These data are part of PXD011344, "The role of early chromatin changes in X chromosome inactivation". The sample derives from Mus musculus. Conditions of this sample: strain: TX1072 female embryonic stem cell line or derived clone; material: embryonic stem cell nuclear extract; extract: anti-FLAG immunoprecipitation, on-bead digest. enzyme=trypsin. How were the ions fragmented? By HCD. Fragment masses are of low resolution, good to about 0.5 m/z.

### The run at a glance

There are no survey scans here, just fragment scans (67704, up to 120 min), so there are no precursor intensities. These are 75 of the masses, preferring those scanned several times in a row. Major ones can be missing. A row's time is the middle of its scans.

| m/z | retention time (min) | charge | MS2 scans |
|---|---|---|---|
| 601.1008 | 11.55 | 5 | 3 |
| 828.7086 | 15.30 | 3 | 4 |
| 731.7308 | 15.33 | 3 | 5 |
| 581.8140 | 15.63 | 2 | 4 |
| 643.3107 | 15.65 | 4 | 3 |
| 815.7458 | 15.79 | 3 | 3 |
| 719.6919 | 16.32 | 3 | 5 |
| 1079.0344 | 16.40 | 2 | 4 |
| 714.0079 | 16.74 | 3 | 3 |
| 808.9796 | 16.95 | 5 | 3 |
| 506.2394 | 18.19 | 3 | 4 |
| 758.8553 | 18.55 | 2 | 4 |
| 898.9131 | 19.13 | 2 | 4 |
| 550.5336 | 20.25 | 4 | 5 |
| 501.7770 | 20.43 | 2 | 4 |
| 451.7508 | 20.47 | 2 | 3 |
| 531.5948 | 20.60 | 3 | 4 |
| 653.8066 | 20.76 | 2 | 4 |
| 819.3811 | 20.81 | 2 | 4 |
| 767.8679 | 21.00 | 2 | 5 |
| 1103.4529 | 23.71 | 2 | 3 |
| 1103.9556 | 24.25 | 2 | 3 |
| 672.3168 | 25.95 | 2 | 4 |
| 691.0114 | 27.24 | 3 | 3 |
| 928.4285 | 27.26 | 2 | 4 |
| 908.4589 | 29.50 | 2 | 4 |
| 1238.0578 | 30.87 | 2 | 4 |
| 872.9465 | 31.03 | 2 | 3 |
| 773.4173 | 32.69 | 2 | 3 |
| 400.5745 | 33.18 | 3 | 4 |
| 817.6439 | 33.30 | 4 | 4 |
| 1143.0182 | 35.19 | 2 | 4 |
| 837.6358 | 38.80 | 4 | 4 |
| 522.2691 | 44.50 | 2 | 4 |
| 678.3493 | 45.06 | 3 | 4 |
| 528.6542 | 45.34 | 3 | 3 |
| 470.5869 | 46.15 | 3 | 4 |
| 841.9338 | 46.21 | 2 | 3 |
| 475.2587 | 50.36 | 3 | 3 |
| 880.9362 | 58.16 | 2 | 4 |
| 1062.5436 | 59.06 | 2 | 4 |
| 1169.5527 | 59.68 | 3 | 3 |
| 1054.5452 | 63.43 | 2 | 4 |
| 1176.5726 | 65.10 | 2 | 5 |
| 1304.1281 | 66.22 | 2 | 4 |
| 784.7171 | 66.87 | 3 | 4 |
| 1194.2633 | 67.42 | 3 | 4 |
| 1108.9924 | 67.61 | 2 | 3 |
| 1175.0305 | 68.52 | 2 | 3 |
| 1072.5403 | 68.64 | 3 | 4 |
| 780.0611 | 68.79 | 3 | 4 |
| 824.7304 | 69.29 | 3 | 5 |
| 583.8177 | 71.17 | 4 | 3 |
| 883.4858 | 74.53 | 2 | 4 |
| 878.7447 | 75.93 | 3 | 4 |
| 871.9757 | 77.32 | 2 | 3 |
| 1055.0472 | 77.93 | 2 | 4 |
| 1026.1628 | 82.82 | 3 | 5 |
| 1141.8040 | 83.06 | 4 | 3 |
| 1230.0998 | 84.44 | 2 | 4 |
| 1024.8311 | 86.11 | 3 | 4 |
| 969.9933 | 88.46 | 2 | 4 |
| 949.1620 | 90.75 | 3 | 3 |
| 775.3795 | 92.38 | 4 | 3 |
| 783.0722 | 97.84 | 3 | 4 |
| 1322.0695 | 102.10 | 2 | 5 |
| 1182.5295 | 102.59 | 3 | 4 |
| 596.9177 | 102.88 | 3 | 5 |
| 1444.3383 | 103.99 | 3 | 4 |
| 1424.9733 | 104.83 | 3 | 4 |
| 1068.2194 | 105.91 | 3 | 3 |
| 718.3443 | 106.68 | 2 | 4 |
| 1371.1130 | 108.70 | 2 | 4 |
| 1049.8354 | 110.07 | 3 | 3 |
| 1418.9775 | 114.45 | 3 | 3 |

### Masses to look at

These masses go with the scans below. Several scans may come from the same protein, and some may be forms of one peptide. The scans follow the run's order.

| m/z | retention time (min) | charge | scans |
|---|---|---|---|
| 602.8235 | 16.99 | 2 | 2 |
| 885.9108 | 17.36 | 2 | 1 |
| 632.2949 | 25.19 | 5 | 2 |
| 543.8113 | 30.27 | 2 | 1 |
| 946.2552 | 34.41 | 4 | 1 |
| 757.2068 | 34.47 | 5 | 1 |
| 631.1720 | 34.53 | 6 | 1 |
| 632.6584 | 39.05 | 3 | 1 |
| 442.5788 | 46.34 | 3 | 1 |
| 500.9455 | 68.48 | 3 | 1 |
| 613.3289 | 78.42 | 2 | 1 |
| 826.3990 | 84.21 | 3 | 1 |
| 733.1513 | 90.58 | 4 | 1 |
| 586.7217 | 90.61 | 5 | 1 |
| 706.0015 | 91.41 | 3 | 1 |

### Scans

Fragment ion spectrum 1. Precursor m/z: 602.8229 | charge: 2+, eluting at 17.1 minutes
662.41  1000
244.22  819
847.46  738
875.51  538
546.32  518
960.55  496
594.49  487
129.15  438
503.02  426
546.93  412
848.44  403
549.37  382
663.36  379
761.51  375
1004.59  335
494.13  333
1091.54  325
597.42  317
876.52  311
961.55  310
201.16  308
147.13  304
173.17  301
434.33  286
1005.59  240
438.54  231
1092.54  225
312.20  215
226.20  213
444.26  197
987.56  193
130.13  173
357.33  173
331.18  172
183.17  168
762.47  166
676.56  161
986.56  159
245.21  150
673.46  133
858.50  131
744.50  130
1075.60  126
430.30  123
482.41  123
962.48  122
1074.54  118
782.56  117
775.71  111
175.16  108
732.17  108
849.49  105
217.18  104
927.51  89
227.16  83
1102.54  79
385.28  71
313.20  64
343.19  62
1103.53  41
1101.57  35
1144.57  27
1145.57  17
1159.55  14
Labelled peaks: 129.15 y1-H2O | 147.13 y1 | 173.17 a2 | 183.17 b2-H2O | 201.16 b2 | 312.20 b3-H2O | 434.33 y3 | 438.54 y7²⁺ | 444.26 b4 | 503.02 y8²⁺ | 546.32 y9²⁺ | 549.37 y4 | 662.41 y5 | 663.36 y5 13C | 744.50 y6-NH3 | 761.51 y6 | 762.47 y6 13C | 858.50 y7-NH3 | 875.51 y7 | 876.52 y7 13C | 927.51 b8 | 986.56 y8-H2O | 987.56 y8-NH3 | 1004.59 y8 | 1005.59 y8 13C | 1074.54 y9-NH3 | 1091.54 y9 | 1092.54 y9 13C
Rank 1: LSENVIDRMK, 99%

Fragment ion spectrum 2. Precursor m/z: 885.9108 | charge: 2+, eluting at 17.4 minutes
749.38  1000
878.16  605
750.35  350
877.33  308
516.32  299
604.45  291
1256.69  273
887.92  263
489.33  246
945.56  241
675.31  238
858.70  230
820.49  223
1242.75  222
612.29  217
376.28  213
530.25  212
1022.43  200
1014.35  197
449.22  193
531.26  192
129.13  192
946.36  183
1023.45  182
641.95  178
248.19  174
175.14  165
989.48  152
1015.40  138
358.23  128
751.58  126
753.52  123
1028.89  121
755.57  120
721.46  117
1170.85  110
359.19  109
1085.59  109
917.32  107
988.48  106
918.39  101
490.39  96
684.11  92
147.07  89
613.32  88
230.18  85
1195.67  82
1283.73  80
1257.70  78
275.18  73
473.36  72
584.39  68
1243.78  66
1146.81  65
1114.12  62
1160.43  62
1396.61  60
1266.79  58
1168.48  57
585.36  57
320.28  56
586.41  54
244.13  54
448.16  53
Labelled peaks: 129.13 a1 or y1-H2O | 147.07 y1 | 230.18 y2-H2O | 248.19 y2 | 320.28 b2 | 358.23 y3-H2O | 376.28 y3 | 449.22 b3 | 473.36 b7²⁺ | 489.33 y4 | 490.39 y4 13C | 604.45 y5 | 612.29 b4 | 613.32 b4 13C | 641.95 b10²⁺ | 675.31 y6 | 721.46 a5 | 749.38 b5 | 750.35 b5 13C | 877.33 precursor-H2O²⁺ | 945.56 b7 | 946.36 b7 13C | 1022.43 y9
Rank 1: RYEYHPVC[+47.9847]ADLQTK, 90%

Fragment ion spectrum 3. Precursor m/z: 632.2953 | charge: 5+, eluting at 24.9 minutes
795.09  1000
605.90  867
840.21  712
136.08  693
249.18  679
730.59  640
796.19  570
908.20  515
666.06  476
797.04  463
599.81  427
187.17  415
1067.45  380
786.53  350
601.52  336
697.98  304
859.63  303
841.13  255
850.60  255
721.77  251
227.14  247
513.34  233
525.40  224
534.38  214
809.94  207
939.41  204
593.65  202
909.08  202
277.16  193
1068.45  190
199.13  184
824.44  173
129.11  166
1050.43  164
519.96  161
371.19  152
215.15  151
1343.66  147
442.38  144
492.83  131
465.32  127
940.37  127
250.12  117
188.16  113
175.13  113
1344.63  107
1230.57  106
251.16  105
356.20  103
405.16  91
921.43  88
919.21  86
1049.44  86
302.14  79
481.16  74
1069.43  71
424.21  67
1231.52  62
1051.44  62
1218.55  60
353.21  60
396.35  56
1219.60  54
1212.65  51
Labelled peaks: 129.11 y1-H2O | 136.08 immonium Y | 249.18 a2 | 277.16 b2 | 353.21 y3-H2O | 371.19 y3 | 405.16 b3 | 424.21 y4-H2O | 442.38 y4 | 513.34 y5 | 601.52 y10²⁺ | 605.90 y15³⁺ | 666.06 y11²⁺ | 730.59 y12²⁺ | 795.09 y13²⁺ | 859.63 y14²⁺ | 908.20 y15²⁺ | 921.43 b8 | 1067.45 b9-NH3 | 1068.45 b9-NH3 13C | 1343.66 b12 | 1344.63 b12 13C
Rank 1: LYQDTRGSYGSDPEEEEYRQQLAAHSK, 99%

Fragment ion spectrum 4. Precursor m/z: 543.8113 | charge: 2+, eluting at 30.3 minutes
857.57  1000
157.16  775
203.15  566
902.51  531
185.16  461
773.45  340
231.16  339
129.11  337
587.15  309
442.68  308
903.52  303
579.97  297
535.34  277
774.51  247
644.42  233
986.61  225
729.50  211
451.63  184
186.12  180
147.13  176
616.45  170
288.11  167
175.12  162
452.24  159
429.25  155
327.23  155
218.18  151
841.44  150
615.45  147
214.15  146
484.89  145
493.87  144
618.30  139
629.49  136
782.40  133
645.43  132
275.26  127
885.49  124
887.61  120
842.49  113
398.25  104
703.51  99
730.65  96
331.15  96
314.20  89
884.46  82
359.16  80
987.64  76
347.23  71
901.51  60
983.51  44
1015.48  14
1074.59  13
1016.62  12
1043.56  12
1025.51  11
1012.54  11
Labelled peaks: 129.11 y1-H2O | 147.13 y1 | 157.16 a2 | 185.16 b2 | 275.26 y2 | 314.20 b3 | 452.24 y7²⁺ | 645.43 y5 | 773.45 y6 | 884.46 y7-H2O | 885.49 y7-NH3 | 902.51 y7 | 903.52 y7 13C
Rank 1: ALEQKLEQK, 98%

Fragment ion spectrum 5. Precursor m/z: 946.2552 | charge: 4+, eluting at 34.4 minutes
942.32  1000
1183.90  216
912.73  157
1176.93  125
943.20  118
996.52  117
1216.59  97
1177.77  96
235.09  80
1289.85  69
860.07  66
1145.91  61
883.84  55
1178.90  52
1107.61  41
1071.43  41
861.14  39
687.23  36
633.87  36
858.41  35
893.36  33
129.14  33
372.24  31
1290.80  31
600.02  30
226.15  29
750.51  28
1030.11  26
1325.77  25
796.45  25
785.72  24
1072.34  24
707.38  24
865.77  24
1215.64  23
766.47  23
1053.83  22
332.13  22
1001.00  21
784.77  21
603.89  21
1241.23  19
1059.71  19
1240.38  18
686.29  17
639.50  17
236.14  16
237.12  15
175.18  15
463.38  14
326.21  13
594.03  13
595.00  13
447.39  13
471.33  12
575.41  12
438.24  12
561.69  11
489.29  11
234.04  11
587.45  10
Labelled peaks: 235.09 b2 | 332.13 b3-H2O | 633.87 y17³⁺ | 766.47 y7-NH3 | 796.45 b7 | 893.36 b8 | 912.73 y8 | 996.52 y28³⁺ | 1176.93 y22²⁺
Rank 1: HPDIYAVPIKAPKPDAGLPPHMSSRPPEPQKAPSR, 90%

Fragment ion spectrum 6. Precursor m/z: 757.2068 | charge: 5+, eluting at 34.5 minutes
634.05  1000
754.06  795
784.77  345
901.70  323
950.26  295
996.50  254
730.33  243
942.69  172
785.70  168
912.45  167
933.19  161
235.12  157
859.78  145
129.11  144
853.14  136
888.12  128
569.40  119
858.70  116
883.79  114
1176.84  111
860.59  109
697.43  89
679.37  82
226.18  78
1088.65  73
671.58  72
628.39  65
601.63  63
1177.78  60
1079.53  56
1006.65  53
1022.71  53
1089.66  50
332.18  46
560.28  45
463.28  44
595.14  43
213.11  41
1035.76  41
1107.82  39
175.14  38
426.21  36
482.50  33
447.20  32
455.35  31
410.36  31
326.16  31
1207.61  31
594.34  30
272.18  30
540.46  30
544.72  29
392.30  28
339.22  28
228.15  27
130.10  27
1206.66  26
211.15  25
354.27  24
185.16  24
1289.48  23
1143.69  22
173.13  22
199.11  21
The same neutral mass as scan 5, at another charge and at about the same time. Recurring here: that scan's b2, y8, y17³⁺, y22²⁺ and y28³⁺.
Labelled peaks: 175.14 y1 | 235.12 b2 | 332.18 b3-H2O | 392.30 y7²⁺ | 447.20 b8²⁺ | 463.28 b4 | 634.05 y17³⁺ | 679.37 b6-H2O | 697.43 b6 | 784.77 y22³⁺ or y14²⁺ | 853.14 y15²⁺ | 859.78 y24³⁺ | 883.79 y25³⁺ | 901.70 y16²⁺ | 912.45 y8 | 942.69 b18²⁺ | 950.26 y17²⁺ | 996.50 y28³⁺ | 1088.65 y10-H2O | 1176.84 y22²⁺ | 1289.48 y24²⁺
Rank 1: HPDIYAVPIKAPKPDAGLPPHMSSRPPEPQKAPSR, 99%

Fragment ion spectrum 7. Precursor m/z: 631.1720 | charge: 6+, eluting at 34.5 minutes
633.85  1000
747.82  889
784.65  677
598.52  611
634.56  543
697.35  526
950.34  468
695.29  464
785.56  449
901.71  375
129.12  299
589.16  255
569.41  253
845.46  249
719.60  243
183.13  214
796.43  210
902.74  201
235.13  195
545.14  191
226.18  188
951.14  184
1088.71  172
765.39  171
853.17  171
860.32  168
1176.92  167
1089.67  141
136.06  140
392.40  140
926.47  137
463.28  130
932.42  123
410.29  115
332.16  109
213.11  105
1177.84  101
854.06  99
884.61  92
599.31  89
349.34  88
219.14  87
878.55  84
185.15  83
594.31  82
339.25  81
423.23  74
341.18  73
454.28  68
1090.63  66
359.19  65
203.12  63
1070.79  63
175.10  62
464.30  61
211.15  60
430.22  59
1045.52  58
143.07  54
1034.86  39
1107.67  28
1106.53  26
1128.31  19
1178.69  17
The same neutral mass as scan 5, in a different charge state and at about the same time. Recurring here: that scan's b2, b7, y17³⁺ and y22²⁺.
Labelled peaks: 136.06 immonium Y | 175.10 y1 | 235.13 b2 | 332.16 b3-H2O | 341.18 y3-H2O | 349.34 b6²⁺ | 359.19 y3 | 392.40 y7²⁺ | 430.22 y4 | 463.28 b4 | 633.85 y17³⁺ | 697.35 b6 | 765.39 y7-H2O | 784.65 y14²⁺ or y22³⁺ | 796.43 b7 | 853.17 y15²⁺ | 901.71 y16²⁺ | 926.47 y26³⁺ | 950.34 y17²⁺ | 1034.86 y19²⁺ | 1070.79 y20²⁺ | 1106.53 y10 | 1176.92 y22²⁺
Rank 1: HPDIYAVPIKAPKPDAGLPPHMSSRPPEPQKAPSR, 99%

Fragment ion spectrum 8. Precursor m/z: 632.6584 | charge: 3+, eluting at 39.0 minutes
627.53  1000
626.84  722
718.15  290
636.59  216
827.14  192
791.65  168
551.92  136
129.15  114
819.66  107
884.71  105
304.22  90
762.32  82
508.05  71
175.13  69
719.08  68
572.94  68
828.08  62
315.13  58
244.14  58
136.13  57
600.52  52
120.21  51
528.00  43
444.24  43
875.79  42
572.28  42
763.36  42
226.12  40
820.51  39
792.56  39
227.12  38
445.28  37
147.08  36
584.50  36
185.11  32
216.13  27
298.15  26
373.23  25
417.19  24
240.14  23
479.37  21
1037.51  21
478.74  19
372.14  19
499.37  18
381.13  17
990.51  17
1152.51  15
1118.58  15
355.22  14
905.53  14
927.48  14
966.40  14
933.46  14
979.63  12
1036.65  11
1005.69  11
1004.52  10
Labelled peaks: 120.21 immonium F | 136.13 immonium Y | 175.13 y1 | 216.13 a2 | 226.12 b2-H2O | 244.14 b2 | 298.15 b3-NH3 | 304.22 y2 | 315.13 b3 | 508.05 y8²⁺ | 551.92 y13³⁺ | 572.28 y9²⁺ | 626.84 precursor-H2O³⁺ | 627.53 y10-H2O²⁺ | 636.59 y10²⁺ | 718.15 y11²⁺ | 791.65 y12²⁺ | 827.14 y13²⁺ | 884.71 y14²⁺
Rank 1: QDAFYKEQLARLEER, 99%

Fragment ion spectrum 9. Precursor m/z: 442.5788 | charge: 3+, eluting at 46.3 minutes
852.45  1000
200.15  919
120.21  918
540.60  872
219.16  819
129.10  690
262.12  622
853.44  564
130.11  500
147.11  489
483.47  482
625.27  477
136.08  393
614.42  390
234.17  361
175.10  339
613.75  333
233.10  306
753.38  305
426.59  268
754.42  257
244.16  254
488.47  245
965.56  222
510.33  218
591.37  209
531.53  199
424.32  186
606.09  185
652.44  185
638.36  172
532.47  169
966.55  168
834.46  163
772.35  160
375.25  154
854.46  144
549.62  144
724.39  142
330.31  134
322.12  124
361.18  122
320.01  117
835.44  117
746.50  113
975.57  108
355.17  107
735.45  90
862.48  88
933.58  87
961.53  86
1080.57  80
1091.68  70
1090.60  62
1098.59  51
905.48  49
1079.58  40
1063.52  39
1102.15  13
Labelled peaks: 120.21 immonium F | 129.10 y1-H2O | 147.11 y1 | 219.16 a2 | 234.17 y2 | 320.01 y5²⁺ | 361.18 b3 | 426.59 y7²⁺ | 483.47 y8²⁺ | 531.53 y9-H2O²⁺ | 540.60 y9²⁺ | 613.75 y10²⁺ | 638.36 y5 | 753.38 y6 | 834.46 y7-H2O | 852.45 y7 | 853.44 y7 13C | 965.56 y8 | 966.55 y8 13C | 1079.58 y9
Rank 1: VFNIVDRFTSK, 99%

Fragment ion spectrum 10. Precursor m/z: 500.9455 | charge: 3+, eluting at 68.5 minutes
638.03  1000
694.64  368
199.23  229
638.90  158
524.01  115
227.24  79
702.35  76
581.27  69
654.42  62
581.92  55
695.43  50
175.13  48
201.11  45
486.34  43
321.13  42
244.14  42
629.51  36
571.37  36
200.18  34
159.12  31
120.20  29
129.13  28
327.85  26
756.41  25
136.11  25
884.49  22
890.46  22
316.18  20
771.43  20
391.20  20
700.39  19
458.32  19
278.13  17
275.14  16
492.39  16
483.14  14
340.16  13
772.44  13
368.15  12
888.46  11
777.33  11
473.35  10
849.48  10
Labelled peaks: 175.13 y1 | 199.23 a2 | 227.24 b2 | 524.01 y8²⁺ | 581.27 y9²⁺ | 638.03 y10²⁺ | 694.64 y11²⁺ | 777.33 y6 | 890.46 y7
Rank 1: LLLDRLEEQICR, 99%

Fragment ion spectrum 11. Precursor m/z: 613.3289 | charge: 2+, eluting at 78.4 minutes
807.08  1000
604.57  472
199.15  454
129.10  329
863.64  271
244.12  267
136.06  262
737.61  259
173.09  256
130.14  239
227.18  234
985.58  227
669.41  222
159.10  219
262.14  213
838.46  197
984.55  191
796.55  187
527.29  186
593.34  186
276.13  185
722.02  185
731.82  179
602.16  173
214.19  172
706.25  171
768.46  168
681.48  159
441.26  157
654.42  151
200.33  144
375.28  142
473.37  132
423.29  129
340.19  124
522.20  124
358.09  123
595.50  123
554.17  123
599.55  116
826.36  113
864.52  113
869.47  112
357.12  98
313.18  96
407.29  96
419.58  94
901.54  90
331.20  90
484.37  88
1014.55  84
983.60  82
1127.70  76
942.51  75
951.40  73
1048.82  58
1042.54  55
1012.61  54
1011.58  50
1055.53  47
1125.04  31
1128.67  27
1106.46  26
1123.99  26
Labelled peaks: 129.10 y1-H2O | 214.19 a2 | 340.19 b3-NH3 | 357.12 b3 | 407.29 y3 | 441.26 b4-NH3 | 554.17 y4 | 604.57 precursor-H2O²⁺ | 654.42 b6-H2O | 669.41 y5 | 768.46 y6 | 869.47 y7 | 984.55 y8
Rank 1: QLDTVDFFLK, 85%

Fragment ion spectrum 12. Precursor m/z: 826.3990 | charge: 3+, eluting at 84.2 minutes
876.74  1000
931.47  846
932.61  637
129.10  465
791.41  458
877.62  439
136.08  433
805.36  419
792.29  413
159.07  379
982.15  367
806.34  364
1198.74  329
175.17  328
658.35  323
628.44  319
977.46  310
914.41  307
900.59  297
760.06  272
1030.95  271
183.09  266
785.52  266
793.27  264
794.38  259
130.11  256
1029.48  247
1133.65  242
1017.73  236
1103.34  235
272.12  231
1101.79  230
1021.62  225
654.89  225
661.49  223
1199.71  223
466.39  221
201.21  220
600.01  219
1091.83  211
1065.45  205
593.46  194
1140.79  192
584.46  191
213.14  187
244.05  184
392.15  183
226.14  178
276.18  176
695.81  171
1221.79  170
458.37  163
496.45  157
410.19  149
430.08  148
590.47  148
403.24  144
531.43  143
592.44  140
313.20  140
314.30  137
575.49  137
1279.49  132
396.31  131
Labelled peaks: no assignments
Rank 1: unassigned

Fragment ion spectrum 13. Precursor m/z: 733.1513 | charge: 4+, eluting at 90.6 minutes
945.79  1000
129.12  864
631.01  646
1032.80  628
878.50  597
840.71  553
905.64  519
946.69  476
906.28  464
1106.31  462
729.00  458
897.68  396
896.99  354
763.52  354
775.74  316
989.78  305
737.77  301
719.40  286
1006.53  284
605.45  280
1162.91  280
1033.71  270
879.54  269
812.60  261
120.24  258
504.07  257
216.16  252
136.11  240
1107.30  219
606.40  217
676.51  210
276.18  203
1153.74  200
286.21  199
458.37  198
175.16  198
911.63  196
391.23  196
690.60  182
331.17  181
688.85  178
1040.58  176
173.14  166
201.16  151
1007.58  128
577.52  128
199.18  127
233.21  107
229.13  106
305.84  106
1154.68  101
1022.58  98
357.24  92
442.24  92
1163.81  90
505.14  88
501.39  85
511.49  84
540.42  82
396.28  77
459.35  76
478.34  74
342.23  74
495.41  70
Labelled peaks: 120.24 immonium F | 175.16 y1 | 199.18 b2-NH3 | 201.16 y3²⁺ | 216.16 b2 | 331.17 b3 | 458.37 y4 | 459.35 y4 13C | 478.34 b4 | 504.07 y9²⁺ | 577.52 y10²⁺ | 605.45 y5 | 631.01 y17³⁺ | 676.51 y6 | 688.85 y19³⁺ | 690.60 y12²⁺ | 719.40 b6 | 729.00 precursor-H2O⁴⁺ | 737.77 y20³⁺ | 763.52 y7 | 840.71 y15²⁺ | 878.50 y8 | 879.54 y8 13C | 896.99 y16²⁺ | 905.64 y24³⁺ | 945.79 y17²⁺ | 1006.53 y9 | 1007.58 y9 13C | 1022.58 b9-H2O | 1032.80 y19²⁺ | 1040.58 b9 | 1106.31 y20²⁺ | 1153.74 y10 | 1154.68 y10 13C | 1162.91 y21²⁺
Rank 1: SKDFQLFSSPLGKDLLFKDSAFGLLR, 99%

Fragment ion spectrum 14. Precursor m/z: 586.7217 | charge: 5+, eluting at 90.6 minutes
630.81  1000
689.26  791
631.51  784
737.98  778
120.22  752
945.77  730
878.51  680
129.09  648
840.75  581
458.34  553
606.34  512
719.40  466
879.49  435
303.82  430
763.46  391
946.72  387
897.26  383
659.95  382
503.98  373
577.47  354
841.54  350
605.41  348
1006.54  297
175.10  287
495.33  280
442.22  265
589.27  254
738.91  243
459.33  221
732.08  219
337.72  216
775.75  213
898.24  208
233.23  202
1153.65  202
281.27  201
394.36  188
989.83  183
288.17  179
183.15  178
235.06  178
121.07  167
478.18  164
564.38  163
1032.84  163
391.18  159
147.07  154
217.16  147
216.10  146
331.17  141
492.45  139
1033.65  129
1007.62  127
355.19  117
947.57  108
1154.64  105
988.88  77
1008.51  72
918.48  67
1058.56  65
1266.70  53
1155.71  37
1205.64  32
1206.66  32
Same neutral mass as scan 13, in a different charge state and at about the same time. The peaks in common include that scan's y10, y10²⁺, y15²⁺, y16²⁺, y17²⁺, y17³⁺, y19²⁺ and y20³⁺.
Labelled peaks: 120.22 immonium F | 175.10 y1 | 216.10 b2 | 288.17 y2 | 303.82 b5²⁺ | 331.17 b3 | 458.34 y4 | 459.33 y4 13C | 478.18 b4 | 503.98 y9²⁺ | 577.47 y10²⁺ | 589.27 b5-NH3 | 605.41 y5 | 606.34 b5 | 630.81 y17³⁺ | 659.95 y18³⁺ | 719.40 b6 | 737.98 y20³⁺ | 763.46 y7 | 840.75 y15²⁺ | 878.51 y8 | 879.49 y8 13C | 897.26 y16²⁺ | 945.77 y17²⁺ | 988.88 y18²⁺ | 1006.54 y9 | 1007.62 y9 13C | 1032.84 y19²⁺ | 1153.65 y10 | 1154.64 y10 13C | 1266.70 y11
Rank 1: SKDFQLFSSPLGKDLLFKDSAFGLLR, 99%

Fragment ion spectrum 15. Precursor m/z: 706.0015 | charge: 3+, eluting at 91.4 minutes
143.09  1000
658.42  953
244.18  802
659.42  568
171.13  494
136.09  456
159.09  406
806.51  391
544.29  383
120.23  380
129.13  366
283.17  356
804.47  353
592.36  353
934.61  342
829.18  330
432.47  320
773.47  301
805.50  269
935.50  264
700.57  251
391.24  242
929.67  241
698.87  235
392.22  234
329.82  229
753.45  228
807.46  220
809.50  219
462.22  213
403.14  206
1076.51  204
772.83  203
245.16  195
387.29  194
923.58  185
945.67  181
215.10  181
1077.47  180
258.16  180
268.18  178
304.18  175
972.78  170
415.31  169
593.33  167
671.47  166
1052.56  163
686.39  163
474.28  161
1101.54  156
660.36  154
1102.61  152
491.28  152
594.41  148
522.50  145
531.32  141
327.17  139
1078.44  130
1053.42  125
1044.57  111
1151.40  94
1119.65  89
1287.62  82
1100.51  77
Labelled peaks: 120.23 immonium F | 129.13 y1-H2O | 143.09 a2 | 171.13 b2 | 244.18 y2 | 258.16 b3 | 327.17 b4-H2O | 329.82 y6²⁺ | 387.29 y7²⁺ | 391.24 y3 | 462.22 y4 | 474.28 b5-H2O or y9²⁺ | 544.29 y5-NH3 | 658.42 y6 | 773.47 y7 | 1044.57 y10
Rank 1: AVSSFFSGSCVPCADPVAFPK, 90%

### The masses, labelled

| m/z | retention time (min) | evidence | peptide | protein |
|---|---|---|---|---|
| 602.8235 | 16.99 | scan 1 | LSENVIDRMK | Chchd3 |
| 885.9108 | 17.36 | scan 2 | RYEYHPVC[+47.9847]ADLQTK | Chchd3 |
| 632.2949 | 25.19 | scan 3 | LYQDTRGSYGSDPEEEEYRQQLAAHSK | Tjp2 |
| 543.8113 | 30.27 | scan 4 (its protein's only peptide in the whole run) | ALEQKLEQK | Lamc3 (rests on one peptide) |
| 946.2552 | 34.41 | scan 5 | HPDIYAVPIKAPKPDAGLPPHMSSRPPEPQKAPSR | Tjp2 |
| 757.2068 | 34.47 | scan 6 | HPDIYAVPIKAPKPDAGLPPHMSSRPPEPQKAPSR | Tjp2 |
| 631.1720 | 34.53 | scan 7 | HPDIYAVPIKAPKPDAGLPPHMSSRPPEPQKAPSR | Tjp2 |
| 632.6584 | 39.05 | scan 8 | QDAFYKEQLARLEER | Chchd3 |
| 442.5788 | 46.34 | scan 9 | VFNIVDRFTSK | Ltn1 |
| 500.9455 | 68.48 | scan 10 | LLLDRLEEQICR | Haus6 |
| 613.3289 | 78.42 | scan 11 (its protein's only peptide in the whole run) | QLDTVDFFLK | Spg11 (rests on one peptide) |
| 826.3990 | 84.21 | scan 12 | not assigned | - |
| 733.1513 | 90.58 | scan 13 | SKDFQLFSSPLGKDLLFKDSAFGLLR | Tf |
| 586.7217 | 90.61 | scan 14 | SKDFQLFSSPLGKDLLFKDSAFGLLR | Tf |
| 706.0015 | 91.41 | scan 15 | AVSSFFSGSCVPCADPVAFPK | Tf |

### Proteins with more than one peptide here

- Scans 1, 2 and 8: 3 peptides of MICOS complex subunit Mic19 (Chchd3, Q9CRB9). These scans cover residues 28-37, 137-151 and 176-189 of its 227 residues.
- Scans 3, 5, 6 and 7: 2 peptides of Tight junction protein 2 (Tjp2, Q9Z0U1). These scans cover residues 1091-1152 of its 1167 residues.
- Scans 13, 14 and 15: 2 peptides of Serotransferrin (Tf, Q921I1). These scans cover residues 168-188 and 298-323 of its 697 residues.